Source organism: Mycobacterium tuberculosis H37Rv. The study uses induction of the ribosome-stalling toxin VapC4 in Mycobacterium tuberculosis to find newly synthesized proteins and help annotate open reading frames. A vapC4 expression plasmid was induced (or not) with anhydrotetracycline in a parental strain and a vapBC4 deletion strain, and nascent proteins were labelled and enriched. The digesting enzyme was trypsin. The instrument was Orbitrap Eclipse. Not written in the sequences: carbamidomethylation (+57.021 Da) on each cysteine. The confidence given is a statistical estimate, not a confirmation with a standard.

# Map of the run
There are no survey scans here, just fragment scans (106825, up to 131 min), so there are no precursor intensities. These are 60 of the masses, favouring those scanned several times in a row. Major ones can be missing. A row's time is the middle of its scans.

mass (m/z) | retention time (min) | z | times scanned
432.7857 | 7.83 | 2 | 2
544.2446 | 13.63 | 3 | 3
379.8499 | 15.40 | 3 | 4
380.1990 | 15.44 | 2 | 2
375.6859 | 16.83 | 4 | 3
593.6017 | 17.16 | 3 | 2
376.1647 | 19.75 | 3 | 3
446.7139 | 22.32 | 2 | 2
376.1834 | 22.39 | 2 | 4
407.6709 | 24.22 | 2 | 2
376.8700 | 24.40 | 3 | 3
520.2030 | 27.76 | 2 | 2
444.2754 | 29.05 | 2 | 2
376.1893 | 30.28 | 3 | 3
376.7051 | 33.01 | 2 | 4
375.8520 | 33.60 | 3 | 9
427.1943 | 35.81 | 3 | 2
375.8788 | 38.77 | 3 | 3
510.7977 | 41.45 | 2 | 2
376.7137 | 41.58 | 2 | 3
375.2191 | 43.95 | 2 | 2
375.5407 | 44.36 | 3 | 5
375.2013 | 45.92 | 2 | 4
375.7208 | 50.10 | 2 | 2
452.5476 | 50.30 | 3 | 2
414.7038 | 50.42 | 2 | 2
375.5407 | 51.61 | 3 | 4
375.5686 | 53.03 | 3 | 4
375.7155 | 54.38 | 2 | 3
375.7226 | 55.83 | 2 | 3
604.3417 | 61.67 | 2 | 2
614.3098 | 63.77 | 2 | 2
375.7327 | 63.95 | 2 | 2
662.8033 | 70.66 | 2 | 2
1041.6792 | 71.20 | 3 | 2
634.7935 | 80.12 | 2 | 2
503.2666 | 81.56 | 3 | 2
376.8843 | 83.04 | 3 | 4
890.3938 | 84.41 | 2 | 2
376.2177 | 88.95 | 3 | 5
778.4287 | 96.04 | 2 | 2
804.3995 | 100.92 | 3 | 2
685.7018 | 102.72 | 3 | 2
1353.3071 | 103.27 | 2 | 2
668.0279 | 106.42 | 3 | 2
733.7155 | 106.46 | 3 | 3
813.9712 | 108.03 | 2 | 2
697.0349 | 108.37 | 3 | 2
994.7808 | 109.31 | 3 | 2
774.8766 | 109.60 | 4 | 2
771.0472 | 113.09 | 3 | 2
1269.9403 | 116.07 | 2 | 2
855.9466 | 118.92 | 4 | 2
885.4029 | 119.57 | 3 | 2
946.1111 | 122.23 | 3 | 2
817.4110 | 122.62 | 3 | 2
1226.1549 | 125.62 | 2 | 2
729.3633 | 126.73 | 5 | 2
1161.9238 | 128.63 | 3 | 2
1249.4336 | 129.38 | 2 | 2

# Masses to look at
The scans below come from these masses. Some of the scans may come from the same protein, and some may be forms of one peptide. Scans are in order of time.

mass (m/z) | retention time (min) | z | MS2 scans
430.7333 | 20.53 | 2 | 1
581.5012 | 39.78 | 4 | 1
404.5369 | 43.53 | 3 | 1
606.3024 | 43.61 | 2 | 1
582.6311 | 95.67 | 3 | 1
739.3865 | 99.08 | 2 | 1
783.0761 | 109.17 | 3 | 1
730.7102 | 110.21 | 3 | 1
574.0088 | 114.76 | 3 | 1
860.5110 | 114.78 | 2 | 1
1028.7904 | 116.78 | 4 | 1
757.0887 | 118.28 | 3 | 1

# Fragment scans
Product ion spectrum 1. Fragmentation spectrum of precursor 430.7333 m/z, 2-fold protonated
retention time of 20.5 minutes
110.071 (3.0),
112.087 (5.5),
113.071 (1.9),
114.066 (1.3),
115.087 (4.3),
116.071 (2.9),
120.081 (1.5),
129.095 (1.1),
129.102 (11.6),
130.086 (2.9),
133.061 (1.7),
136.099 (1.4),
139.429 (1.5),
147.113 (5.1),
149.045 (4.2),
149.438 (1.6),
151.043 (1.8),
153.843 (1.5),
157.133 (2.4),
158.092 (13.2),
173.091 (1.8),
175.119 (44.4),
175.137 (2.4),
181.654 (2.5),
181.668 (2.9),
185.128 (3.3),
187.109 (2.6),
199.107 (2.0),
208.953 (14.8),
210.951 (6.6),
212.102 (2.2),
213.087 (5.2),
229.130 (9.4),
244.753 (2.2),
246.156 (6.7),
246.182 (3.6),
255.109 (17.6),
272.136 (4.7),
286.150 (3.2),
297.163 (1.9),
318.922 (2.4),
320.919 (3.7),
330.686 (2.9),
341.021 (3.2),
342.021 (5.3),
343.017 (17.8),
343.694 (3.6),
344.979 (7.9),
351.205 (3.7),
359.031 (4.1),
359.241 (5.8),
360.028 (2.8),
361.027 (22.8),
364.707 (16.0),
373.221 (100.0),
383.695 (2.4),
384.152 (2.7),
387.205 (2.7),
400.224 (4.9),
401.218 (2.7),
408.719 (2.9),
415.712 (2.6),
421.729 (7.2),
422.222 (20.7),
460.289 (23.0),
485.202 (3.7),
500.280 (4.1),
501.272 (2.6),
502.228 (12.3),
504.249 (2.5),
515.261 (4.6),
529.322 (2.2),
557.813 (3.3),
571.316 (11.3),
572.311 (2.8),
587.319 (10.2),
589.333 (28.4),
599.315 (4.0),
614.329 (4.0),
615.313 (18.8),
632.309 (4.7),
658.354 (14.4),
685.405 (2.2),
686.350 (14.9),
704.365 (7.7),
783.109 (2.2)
Rank 1: DRETLAR
Est. probability: 99%
From: 2-oxoglutarate oxidoreductase subunit KorA (korA, O53182)
Peak annotations: 175.119 = y1; 246.156 = y2; 359.241 = y3; 460.289 = y4; 589.333 = y5; 373.221 = y6^2; 272.136 = b2; 502.228 = b4; 615.313 = b5; 686.350 = b6; 158.092 = y1-NH3; 229.130 = y2-NH3; 571.316 = y5-H2O; 572.311 = y5-NH3; 364.707 = y6-NH3^2; 255.109 = b2-NH3; 384.152 = b3-NH3; 485.202 = b4-NH3; 587.319 = a5; 658.354 = a6; 421.729 = precursor-H2O^2; 422.222 = precursor-NH3^2; 157.133 = internal LA-CO; 185.128 = internal LA; 286.150 = internal RE; 112.087 = imm. R-NH3

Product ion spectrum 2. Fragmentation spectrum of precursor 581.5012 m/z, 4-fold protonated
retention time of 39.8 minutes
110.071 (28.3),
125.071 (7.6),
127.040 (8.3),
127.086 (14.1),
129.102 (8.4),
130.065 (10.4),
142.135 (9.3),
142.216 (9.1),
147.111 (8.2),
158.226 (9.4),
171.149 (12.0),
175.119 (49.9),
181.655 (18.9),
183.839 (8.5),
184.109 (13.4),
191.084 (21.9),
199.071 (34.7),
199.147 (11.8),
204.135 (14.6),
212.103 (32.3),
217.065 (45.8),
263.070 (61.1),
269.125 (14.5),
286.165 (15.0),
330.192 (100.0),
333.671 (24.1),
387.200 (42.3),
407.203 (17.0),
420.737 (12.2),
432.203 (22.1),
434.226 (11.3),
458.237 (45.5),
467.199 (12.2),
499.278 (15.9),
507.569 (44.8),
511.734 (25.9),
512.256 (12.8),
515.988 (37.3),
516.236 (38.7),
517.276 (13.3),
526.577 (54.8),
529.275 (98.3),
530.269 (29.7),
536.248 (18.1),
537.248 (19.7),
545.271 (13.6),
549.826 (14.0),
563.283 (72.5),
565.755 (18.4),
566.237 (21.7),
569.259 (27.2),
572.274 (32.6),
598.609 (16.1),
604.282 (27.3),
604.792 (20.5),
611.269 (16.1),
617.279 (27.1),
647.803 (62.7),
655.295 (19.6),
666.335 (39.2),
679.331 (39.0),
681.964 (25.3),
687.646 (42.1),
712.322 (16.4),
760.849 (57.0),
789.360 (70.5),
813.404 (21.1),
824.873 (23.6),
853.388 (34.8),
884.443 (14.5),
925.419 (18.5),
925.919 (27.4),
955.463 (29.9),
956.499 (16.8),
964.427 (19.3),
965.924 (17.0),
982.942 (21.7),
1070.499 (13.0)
Rank 1: M(ox)DPNGSGAGPESHDAAFHAAPDR
Est. probability: 99%
From: 2-oxoglutarate oxidoreductase subunit KorA (korA, O53182)
Peak annotations: 175.119 = y1; 387.200 = y3; 458.237 = y4; 529.275 = y5; 666.335 = y6; 333.671 = y6^2; 813.404 = y7; 407.203 = y7^2; 884.443 = y8; 955.463 = y9; 1070.499 = y10; 604.282 = y11^2; 647.803 = y12^2; 432.203 = y12^3; 712.322 = y13^2; 760.849 = y14^2; 507.569 = y14^3; 789.360 = y15^2; 526.577 = y15^3; 824.873 = y16^2; 853.388 = y17^2; 569.259 = y17^3; 925.419 = y19^2; 617.279 = y19^3; 655.295 = y20^3; 687.646 = y21^3; 515.988 = y21^4; 263.070 = b2; 199.071 = b2-CH4SO; 184.109 = internal PN-CO; 212.103 = internal PN; 269.125 = internal PNG; 110.071 = imm. H; 516.236 = y21^4 13C; 925.919 = y19^2 13C

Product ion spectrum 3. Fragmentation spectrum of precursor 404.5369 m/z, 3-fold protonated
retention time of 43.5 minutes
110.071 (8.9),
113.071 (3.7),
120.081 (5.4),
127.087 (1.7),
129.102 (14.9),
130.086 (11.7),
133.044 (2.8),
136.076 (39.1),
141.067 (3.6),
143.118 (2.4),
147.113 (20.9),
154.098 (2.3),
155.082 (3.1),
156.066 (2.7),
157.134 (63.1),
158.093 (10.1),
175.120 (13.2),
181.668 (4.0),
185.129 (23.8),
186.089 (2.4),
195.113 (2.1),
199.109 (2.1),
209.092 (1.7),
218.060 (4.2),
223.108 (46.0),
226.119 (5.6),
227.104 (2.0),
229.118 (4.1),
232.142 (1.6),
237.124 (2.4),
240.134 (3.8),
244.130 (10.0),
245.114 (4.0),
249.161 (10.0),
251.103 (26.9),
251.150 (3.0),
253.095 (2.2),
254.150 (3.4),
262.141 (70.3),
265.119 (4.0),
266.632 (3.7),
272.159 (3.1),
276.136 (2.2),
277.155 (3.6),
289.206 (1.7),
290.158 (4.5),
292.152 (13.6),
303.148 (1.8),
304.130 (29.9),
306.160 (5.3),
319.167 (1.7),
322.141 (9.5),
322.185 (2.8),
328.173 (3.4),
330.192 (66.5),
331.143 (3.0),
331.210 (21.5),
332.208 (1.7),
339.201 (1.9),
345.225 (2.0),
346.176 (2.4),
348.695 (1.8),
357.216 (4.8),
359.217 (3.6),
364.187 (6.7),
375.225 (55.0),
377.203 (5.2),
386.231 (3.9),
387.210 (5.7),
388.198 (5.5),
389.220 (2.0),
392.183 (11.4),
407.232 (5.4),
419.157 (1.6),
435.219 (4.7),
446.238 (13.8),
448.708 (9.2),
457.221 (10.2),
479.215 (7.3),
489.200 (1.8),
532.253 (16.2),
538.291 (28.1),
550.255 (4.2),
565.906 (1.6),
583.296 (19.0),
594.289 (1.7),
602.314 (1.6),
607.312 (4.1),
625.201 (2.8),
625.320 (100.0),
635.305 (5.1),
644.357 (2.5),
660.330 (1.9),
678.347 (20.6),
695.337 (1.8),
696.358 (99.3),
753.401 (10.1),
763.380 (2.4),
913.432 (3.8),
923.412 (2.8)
Rank 1: NALCGIHDGVR
Est. probability: 90%
From: Uncharacterized protein Rv2203 (Rv2203, P9WLI7)
Peak annotations: 175.120 = y1; 331.210 = y3; 446.238 = y4; 583.296 = y5; 292.152 = y5^2; 348.695 = y6^2; 753.401 = y7; 377.203 = y7^2; 913.432 = y8; 457.221 = y8^2; 186.089 = b2; 448.708 = y8-NH3^2; 158.093 = a2; 110.071 = imm. H; 133.044 = imm. C(cam)
Likely interfering peptide: LASYLDK, charge 2, m/z 405.22; its peaks: 147.113 = y1; 185.129 = b2; 262.141 = y2; 375.225 = y3; 538.291 = y4; 625.320 = y5; 696.358 = y6

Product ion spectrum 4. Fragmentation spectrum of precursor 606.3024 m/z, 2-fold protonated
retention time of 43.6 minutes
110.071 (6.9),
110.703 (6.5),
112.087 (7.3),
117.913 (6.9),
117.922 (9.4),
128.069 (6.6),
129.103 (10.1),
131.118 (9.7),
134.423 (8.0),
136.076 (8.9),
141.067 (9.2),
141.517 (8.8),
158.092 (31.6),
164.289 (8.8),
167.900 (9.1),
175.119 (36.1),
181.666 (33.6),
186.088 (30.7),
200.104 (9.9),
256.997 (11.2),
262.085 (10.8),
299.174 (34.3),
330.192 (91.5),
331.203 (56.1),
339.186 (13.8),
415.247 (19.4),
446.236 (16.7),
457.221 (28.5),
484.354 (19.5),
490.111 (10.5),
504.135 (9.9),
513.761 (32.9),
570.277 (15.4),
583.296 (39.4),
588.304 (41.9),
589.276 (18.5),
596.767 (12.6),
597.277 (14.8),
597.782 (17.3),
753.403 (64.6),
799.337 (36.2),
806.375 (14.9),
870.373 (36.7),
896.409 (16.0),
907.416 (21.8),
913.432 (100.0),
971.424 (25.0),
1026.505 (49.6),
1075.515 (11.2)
The same neutral mass as scan 3, in a different charge state and at about the same time. Recurring here: that scan's b2, y1, y4, y5, y7, y8 and y8^2.
Rank 1: NALCGIHDGVR
Est. probability: 99%
From: Uncharacterized protein Rv2203 (Rv2203, P9WLI7)
Peak annotations: 175.119 = y1; 446.236 = y4; 583.296 = y5; 753.403 = y7; 913.432 = y8; 457.221 = y8^2; 513.761 = y9^2; 186.088 = b2; 299.174 = b3; 896.409 = y8-NH3; 158.092 = a2; 110.071 = imm. H; 112.087 = imm. R-NH3

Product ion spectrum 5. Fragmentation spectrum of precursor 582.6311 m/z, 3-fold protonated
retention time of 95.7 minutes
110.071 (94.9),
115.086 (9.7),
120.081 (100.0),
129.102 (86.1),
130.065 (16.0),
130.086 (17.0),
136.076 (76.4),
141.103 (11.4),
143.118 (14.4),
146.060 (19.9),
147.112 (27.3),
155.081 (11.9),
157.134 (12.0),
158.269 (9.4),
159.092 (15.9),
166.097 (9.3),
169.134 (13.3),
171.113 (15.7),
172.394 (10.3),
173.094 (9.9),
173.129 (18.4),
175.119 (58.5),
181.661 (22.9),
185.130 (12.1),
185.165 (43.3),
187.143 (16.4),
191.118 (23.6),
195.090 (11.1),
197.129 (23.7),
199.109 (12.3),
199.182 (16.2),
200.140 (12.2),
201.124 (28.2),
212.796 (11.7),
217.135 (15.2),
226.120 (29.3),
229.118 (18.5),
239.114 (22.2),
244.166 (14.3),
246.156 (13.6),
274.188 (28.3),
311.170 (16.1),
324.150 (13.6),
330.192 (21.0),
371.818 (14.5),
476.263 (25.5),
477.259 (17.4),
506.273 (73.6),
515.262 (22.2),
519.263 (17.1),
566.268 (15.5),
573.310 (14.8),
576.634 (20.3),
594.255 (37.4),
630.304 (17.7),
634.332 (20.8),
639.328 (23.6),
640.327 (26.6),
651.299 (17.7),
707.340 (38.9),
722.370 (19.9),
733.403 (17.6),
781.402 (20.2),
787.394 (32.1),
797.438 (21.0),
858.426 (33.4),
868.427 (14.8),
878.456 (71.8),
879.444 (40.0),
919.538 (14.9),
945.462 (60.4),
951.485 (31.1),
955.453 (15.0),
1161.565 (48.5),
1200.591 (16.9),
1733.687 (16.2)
Rank 1: HTFAKPGEPFQPYAR
Est. probability: 99%
From: 2-oxoglutarate oxidoreductase subunit KorA (korA, O53182)
Peak annotations: 175.119 = y1; 246.156 = y2; 506.273 = y4; 634.332 = y5; 781.402 = y6; 878.456 = y7; 1161.565 = y10; 239.114 = b2; 868.427 = b8; 722.370 = b7-NH3; 576.634 = precursor-H2O^3; 110.071 = imm. H; 120.081 = imm. F; 136.076 = imm. Y

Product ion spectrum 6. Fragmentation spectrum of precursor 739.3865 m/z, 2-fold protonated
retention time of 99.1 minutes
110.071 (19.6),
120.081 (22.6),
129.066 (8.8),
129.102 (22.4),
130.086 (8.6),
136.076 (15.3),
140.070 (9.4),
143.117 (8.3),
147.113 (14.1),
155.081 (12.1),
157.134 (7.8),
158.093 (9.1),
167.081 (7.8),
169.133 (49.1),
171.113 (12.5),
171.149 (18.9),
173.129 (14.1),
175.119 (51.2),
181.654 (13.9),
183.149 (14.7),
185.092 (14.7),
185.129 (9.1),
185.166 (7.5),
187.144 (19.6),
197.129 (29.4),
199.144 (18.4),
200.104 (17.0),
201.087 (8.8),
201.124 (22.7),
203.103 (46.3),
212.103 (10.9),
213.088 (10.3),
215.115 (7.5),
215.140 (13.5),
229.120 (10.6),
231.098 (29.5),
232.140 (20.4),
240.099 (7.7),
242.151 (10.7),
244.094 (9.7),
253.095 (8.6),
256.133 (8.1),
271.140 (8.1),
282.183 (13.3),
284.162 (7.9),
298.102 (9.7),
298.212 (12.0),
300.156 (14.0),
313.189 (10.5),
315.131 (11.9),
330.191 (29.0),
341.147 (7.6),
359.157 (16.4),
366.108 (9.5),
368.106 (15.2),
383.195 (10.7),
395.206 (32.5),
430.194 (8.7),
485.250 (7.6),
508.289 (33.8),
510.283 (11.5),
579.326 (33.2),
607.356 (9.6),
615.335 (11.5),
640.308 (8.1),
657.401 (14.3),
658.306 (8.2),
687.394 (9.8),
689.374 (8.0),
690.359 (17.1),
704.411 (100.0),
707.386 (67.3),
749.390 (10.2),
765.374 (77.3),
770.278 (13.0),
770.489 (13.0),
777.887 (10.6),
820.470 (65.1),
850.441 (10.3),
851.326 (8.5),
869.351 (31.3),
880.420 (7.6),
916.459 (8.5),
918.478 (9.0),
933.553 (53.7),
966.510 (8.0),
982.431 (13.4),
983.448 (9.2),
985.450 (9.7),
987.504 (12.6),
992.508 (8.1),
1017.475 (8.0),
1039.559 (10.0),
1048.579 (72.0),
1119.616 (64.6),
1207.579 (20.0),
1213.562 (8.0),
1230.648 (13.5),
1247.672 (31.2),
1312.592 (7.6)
Rank 1: TEQADLLQALYGR
Est. probability: 99%
From: 2-oxoglutarate oxidoreductase subunit KorA (korA, O53182)
Peak annotations: 175.119 = y1; 232.140 = y2; 395.206 = y3; 508.289 = y4; 579.326 = y5; 707.386 = y6; 820.470 = y7; 933.553 = y8; 1048.579 = y9; 1119.616 = y10; 1247.672 = y11; 231.098 = b2; 359.157 = b3; 430.194 = b4; 658.306 = b6; 158.093 = y1-NH3; 215.115 = y2-NH3; 690.359 = y6-NH3; 1230.648 = y11-NH3; 615.335 = y11-H2O^2; 213.088 = b2-H2O; 341.147 = b3-H2O; 203.103 = a2; 300.156 = internal ADL; 313.189 = internal LQA; 315.131 = internal QAD; 136.076 = imm. Y

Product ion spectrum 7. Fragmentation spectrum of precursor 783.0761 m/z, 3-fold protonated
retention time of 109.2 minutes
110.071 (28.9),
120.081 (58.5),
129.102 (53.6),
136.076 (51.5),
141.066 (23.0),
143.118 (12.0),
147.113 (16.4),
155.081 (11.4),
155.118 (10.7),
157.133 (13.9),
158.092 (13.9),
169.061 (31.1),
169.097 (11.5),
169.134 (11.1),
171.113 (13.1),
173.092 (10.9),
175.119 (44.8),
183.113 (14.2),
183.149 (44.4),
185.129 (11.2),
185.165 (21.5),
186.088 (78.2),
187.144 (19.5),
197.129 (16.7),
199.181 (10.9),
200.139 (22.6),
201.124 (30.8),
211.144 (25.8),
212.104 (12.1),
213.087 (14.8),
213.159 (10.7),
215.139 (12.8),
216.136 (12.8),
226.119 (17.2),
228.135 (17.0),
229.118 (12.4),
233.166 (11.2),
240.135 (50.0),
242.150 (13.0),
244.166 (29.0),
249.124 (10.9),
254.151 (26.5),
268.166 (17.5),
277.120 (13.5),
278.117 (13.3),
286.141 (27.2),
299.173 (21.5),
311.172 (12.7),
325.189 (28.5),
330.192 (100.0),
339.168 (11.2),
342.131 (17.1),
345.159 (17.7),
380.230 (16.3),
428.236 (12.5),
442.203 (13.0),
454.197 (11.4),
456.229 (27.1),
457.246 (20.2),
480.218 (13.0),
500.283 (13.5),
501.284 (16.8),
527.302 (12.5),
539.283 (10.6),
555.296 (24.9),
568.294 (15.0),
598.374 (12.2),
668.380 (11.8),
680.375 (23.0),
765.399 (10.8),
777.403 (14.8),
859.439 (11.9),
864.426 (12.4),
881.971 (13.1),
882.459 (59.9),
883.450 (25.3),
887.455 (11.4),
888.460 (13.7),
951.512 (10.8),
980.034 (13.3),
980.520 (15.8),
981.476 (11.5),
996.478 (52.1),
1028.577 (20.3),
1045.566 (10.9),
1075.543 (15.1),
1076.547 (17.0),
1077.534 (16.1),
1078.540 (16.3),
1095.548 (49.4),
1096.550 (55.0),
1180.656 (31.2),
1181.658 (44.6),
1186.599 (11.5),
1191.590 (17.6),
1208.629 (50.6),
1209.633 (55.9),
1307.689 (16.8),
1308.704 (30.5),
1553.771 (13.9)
Rank 1: ANIGDLPLGGMVIVNSDEFTKR isolated at M+1
Est. probability: 90%
From: 2-oxoglutarate oxidoreductase subunit KorA (korA, O53182)
Peak annotations: 175.119 = y1; 680.375 = y5; 996.478 = y8; 1095.548 = y9; 1208.629 = y10; 1307.689 = y11; 881.971 = y16^2; 186.088 = b2; 299.173 = b3; 864.426 = y7-H2O; 1077.534 = y9-H2O; 169.061 = b2-NH3; 339.168 = b4-NH3; 454.197 = b5-NH3; 158.092 = a2; 228.135 = internal LGG; 268.166 = internal PLG; 286.141 = internal IGD; 325.189 = internal PLGG; 345.159 = internal GGMV; 456.229 = internal PLGGM; 555.296 = internal PLGGMV; 120.081 = imm. F; 1078.540 = y9-H2O 13C; 1096.550 = y9 13C; 1209.633 = y10 13C

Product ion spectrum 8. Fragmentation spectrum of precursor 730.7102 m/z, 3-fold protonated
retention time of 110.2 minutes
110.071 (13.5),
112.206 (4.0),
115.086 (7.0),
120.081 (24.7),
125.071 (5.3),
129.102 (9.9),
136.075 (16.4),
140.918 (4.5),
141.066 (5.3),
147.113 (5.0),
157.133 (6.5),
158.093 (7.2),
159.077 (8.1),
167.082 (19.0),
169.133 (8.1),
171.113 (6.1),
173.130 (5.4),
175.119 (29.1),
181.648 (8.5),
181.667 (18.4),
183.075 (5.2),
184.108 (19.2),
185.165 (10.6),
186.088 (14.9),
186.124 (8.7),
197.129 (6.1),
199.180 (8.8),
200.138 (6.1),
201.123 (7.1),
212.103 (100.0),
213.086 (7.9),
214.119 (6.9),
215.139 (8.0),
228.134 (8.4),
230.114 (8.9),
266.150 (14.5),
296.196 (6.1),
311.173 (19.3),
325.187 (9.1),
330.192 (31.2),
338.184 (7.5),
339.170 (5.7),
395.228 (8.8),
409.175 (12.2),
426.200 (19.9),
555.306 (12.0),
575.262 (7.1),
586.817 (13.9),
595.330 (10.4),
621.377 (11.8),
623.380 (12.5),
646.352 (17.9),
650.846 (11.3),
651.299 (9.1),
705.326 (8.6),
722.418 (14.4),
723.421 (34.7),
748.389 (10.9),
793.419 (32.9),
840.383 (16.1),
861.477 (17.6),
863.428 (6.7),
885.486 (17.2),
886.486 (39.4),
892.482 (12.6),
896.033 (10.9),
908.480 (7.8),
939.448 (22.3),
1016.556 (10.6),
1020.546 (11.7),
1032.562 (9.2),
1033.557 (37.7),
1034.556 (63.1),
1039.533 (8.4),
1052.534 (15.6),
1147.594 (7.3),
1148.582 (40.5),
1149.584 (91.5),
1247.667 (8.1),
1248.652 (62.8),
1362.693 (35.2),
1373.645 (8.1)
Rank 1: ANIGDLPLGGMVIVNSDEFTK
Est. probability: 90%
From: 2-oxoglutarate oxidoreductase subunit KorA (korA, O53182)
Peak annotations: 147.113 = y1; 395.228 = y3; 840.383 = y7; 939.448 = y8; 1052.534 = y9; 186.088 = b2; 908.480 = b10; 1039.533 = b11; 129.102 = y1-H2O; 338.184 = b4-H2O; 339.170 = b4-NH3; 158.093 = a2; 120.081 = imm. F
Likely interfering peptide: AAAFIHHLPVDQVFTLEAGR, charge 3, m/z 731.39; its peaks: 175.119 = y1; 214.119 = b3; 646.352 = y6; 748.389 = b7; 793.419 = y7; 861.477 = b8; 1020.546 = y9

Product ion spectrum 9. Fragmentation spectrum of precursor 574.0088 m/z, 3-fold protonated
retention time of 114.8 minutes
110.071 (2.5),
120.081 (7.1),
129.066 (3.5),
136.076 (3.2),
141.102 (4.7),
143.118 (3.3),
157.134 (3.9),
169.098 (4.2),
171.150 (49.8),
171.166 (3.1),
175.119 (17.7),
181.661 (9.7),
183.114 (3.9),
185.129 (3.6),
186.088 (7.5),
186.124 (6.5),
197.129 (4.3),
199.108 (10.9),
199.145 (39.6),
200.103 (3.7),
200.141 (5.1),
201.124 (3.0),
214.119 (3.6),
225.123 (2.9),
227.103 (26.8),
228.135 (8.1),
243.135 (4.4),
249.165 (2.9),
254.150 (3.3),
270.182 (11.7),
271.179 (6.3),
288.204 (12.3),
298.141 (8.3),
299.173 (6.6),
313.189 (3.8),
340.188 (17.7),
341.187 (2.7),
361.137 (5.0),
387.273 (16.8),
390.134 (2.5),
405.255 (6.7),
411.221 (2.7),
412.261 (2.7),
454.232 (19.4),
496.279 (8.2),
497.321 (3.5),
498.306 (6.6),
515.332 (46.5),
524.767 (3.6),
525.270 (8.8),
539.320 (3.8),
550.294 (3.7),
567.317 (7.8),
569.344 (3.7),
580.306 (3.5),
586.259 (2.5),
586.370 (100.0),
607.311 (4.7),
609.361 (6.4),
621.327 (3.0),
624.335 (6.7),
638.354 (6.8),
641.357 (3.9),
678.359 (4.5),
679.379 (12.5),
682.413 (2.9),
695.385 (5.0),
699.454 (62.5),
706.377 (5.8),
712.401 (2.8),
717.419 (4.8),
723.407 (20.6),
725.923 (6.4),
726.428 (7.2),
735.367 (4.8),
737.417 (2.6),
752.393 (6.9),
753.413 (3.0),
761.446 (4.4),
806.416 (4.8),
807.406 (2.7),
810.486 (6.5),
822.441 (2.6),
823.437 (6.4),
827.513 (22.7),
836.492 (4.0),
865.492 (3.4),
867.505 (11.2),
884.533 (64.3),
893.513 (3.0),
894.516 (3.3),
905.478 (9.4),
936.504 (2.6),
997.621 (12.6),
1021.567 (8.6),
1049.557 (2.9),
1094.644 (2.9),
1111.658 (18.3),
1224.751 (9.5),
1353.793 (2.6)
Rank 1: VVAPELNLGQLAQVLR
Est. probability: 99%
From: 2-oxoglutarate oxidoreductase subunit KorA (korA, O53182)
Peak annotations: 175.119 = y1; 288.204 = y2; 387.273 = y3; 515.332 = y4; 586.370 = y5; 699.454 = y6; 827.513 = y7; 884.533 = y8; 997.621 = y9; 1111.658 = y10; 1224.751 = y11; 1353.793 = y12; 725.923 = y13^2; 761.446 = y14^2; 199.145 = b2; 270.182 = b3; 496.279 = b5; 609.361 = b6; 723.407 = b7; 836.492 = b8; 893.513 = b9; 1021.567 = b10; 271.179 = y2-NH3; 497.321 = y4-H2O; 498.306 = y4-NH3; 569.344 = y5-NH3; 810.486 = y7-NH3; 867.505 = y8-NH3; 1094.644 = y10-NH3; 706.377 = b7-NH3; 171.150 = a2; 141.102 = internal AP-CO; 157.134 = internal LA-CO; 169.098 = internal AP; 185.129 = internal LA; 186.088 = internal GQ; 199.108 = internal PE-CO; 200.103 = internal AQ; 200.141 = internal LN-CO; 225.123 = internal EL-H2O; 227.103 = internal PE; 228.135 = internal LN; 243.135 = internal EL; 298.141 = internal APE; 299.173 = internal LGQ; 313.189 = internal QLA; 340.188 = internal PEL; 454.232 = internal PELN; 567.317 = internal PELNL; 624.335 = internal PELNLG; 726.428 = y13^2 13C; 894.516 = b9 13C

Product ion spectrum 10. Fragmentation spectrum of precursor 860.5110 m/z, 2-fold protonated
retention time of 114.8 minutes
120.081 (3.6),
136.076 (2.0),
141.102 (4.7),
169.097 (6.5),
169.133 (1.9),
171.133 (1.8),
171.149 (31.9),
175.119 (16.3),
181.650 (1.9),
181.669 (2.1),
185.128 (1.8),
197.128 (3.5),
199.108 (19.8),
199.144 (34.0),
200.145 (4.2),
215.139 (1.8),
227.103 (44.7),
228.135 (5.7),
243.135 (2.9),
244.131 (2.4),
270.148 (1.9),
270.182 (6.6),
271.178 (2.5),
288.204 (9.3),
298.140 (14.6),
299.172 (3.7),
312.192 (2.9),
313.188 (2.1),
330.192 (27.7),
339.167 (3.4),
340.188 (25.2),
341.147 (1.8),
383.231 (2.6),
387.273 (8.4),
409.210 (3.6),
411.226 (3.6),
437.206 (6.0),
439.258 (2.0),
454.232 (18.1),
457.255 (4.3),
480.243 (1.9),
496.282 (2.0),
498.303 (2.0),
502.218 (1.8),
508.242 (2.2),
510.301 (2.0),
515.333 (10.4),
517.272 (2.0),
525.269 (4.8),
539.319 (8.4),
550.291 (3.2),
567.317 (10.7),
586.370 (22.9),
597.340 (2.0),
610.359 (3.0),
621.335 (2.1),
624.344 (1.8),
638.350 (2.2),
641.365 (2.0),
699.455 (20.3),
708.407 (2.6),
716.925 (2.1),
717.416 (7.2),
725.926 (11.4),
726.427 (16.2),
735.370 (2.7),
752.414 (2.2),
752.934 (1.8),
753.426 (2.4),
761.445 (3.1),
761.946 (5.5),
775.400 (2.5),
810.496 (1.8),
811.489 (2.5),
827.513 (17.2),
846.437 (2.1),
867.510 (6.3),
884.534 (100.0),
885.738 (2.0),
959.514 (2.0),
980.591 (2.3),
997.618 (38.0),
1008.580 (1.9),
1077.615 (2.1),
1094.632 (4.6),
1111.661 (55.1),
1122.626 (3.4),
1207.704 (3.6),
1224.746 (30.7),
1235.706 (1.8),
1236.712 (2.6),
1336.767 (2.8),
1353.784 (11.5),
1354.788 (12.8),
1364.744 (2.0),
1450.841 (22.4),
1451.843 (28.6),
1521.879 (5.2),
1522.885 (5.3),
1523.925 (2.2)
The same neutral mass as scan 9, in a different charge state and at about the same time. The peaks in common include that scan's y7, y8, y9, y10, y11, y12, y13^2 and y14^2.
Rank 1: VVAPELNLGQLAQVLR
Est. probability: 99%
From: 2-oxoglutarate oxidoreductase subunit KorA (korA, O53182)
Peak annotations: 175.119 = y1; 288.204 = y2; 387.273 = y3; 515.333 = y4; 586.370 = y5; 699.455 = y6; 827.513 = y7; 884.534 = y8; 997.618 = y9; 1111.661 = y10; 1224.746 = y11; 1353.784 = y12; 1450.841 = y13; 725.926 = y13^2; 1521.879 = y14; 761.445 = y14^2; 199.144 = b2; 270.182 = b3; 496.282 = b5; 271.178 = y2-NH3; 498.303 = y4-NH3; 867.510 = y8-NH3; 980.591 = y9-NH3; 1094.632 = y10-NH3; 1336.767 = y12-NH3; 716.925 = y13-H2O^2; 717.416 = y13-NH3^2; 752.934 = y14-NH3^2; 171.149 = a2; 141.102 = internal AP-CO; 169.097 = internal AP; 185.128 = internal LA; 199.108 = internal PE-CO; 215.139 = internal EL-CO; 227.103 = internal PE; 228.135 = internal LN; 243.135 = internal EL; 298.140 = internal APE; 299.172 = internal LGQ; 313.188 = internal QLA; 340.188 = internal PEL; 411.226 = internal APEL; 454.232 = internal PELN; 567.317 = internal PELNL; 200.145 = b2 13C; 726.427 = y13^2 13C; 761.946 = y14^2 13C; 1354.788 = y12 13C; 1451.843 = y13 13C; 1522.885 = y14 13C

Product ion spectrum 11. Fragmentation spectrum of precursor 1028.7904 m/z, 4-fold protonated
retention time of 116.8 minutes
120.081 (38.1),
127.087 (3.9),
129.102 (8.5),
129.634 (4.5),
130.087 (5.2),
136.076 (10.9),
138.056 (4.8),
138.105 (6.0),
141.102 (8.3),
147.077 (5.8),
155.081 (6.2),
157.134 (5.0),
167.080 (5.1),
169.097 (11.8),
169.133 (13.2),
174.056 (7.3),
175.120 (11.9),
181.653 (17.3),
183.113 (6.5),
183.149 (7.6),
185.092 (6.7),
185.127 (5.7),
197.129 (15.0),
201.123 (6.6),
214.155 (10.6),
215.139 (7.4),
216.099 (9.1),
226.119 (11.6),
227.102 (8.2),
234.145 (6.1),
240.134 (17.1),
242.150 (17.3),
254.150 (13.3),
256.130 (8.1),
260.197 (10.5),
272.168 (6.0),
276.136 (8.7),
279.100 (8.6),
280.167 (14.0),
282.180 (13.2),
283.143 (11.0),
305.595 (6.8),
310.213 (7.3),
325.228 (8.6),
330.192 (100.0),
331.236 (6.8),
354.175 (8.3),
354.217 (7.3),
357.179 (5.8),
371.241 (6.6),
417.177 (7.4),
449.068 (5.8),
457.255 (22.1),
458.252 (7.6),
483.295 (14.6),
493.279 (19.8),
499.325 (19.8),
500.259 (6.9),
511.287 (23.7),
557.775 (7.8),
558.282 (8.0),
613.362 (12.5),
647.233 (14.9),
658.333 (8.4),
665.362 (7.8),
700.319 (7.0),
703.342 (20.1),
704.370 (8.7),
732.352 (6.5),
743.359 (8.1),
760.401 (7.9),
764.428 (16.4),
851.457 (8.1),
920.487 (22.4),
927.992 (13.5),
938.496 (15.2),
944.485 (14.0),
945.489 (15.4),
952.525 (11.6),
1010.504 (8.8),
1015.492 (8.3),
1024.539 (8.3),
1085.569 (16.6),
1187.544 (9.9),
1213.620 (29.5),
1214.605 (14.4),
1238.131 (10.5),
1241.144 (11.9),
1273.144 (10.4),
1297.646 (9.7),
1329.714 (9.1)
Rank 1: APAGTLPGVSSFQIQIADYDILTAGDRPDVLVAM(ox)NPAALK
Est. probability: 90%
From: 2-oxoglutarate oxidoreductase subunit KorA (korA, O53182)
Peak annotations: 260.197 = y2; 331.236 = y3; 499.325 = y5; 613.362 = y6; 760.401 = y7; 927.992 = y18^2; 1273.144 = y24^2; 169.097 = b2; 240.134 = b3; 511.287 = b6; 665.362 = b8; 764.428 = b9; 851.457 = b10; 938.496 = b11; 1085.569 = b12; 1213.620 = b13; 129.102 = y1-H2O; 130.087 = y1-NH3; 493.279 = b6-H2O; 920.487 = b11-H2O; 141.102 = a2; 483.295 = a6; 1024.539 = precursor-NH3^4; 226.119 = internal PAG; 254.150 = internal PGV; 283.143 = internal NPA; 354.175 = internal NPAA; 120.081 = imm. F; 136.076 = imm. Y

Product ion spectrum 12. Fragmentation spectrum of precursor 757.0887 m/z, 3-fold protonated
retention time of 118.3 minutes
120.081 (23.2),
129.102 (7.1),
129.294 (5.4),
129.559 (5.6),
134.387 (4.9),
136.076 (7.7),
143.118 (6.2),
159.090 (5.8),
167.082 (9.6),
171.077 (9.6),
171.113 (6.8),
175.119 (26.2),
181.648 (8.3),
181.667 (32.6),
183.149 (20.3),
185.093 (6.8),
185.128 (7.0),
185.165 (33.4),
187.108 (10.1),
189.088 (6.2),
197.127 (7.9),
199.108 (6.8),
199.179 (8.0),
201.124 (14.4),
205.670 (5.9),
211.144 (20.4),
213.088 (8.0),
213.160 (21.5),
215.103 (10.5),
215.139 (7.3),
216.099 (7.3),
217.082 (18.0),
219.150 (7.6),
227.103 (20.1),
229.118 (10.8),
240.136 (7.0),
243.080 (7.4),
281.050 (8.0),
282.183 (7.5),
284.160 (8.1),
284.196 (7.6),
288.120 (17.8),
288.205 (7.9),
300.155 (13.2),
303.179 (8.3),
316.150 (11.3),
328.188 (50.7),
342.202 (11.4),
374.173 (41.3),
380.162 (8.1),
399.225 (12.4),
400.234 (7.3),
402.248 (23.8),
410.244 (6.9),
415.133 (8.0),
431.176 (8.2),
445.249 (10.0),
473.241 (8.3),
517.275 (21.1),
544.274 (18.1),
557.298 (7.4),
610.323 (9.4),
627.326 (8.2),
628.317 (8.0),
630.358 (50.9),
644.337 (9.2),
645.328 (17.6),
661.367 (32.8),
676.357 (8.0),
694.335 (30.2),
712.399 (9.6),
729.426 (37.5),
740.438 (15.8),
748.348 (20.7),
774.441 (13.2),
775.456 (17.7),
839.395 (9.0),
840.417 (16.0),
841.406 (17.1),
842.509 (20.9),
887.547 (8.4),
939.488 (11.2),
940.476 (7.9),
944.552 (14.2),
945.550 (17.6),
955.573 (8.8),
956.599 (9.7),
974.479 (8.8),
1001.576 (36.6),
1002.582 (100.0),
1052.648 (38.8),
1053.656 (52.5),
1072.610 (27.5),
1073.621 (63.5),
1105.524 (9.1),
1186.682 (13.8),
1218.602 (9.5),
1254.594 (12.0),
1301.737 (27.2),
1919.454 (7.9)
Rank 1: SEALGLGVM(ox)TELPLLVIDVQR
Est. probability: 99%
From: 2-oxoglutarate oxidoreductase subunit KorA (korA, O53182)
Peak annotations: 175.119 = y1; 303.179 = y2; 402.248 = y3; 517.275 = y4; 630.358 = y5; 729.426 = y6; 842.509 = y7; 1052.648 = y9; 217.082 = b2; 288.120 = b3; 712.399 = y6-NH3; 610.323 = b7-H2O; 189.088 = a2
Likely interfering peptide: VLDLAGGLLPFELR, charge 2, m/z 756.94; its peaks: 213.160 = b2; 288.205 = y2; 328.188 = b3; 661.367 = y5; 944.552 = y8; 1001.576 = y9; 1072.610 = y10

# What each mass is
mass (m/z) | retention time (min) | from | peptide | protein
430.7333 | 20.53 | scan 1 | DRETLAR | korA
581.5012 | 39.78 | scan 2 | M(ox)DPNGSGAGPESHDAAFHAAPDR | korA
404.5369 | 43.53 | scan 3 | NALCGIHDGVR | Rv2203
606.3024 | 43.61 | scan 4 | NALCGIHDGVR | Rv2203
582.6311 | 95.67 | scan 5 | HTFAKPGEPFQPYAR | korA
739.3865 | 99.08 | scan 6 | TEQADLLQALYGR | korA
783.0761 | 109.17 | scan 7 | ANIGDLPLGGMVIVNSDEFTKR isolated at M+1 | korA
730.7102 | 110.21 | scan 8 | ANIGDLPLGGMVIVNSDEFTK | korA
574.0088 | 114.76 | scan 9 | VVAPELNLGQLAQVLR | korA
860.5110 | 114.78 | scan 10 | VVAPELNLGQLAQVLR | korA
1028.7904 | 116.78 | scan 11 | APAGTLPGVSSFQIQIADYDILTAGDRPDVLVAM(ox)NPAALK | korA
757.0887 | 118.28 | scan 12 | SEALGLGVM(ox)TELPLLVIDVQR | korA

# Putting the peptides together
- Scans 1, 2, 5, 6, 7, 8, 9, 10, 11 and 12: 9 peptides of 2-oxoglutarate oxidoreductase subunit KorA (korA, O53182). These scans cover residues 1-23, 71-132, 338-358, 369-381, 444-465 and 579-594 of its 653 residues.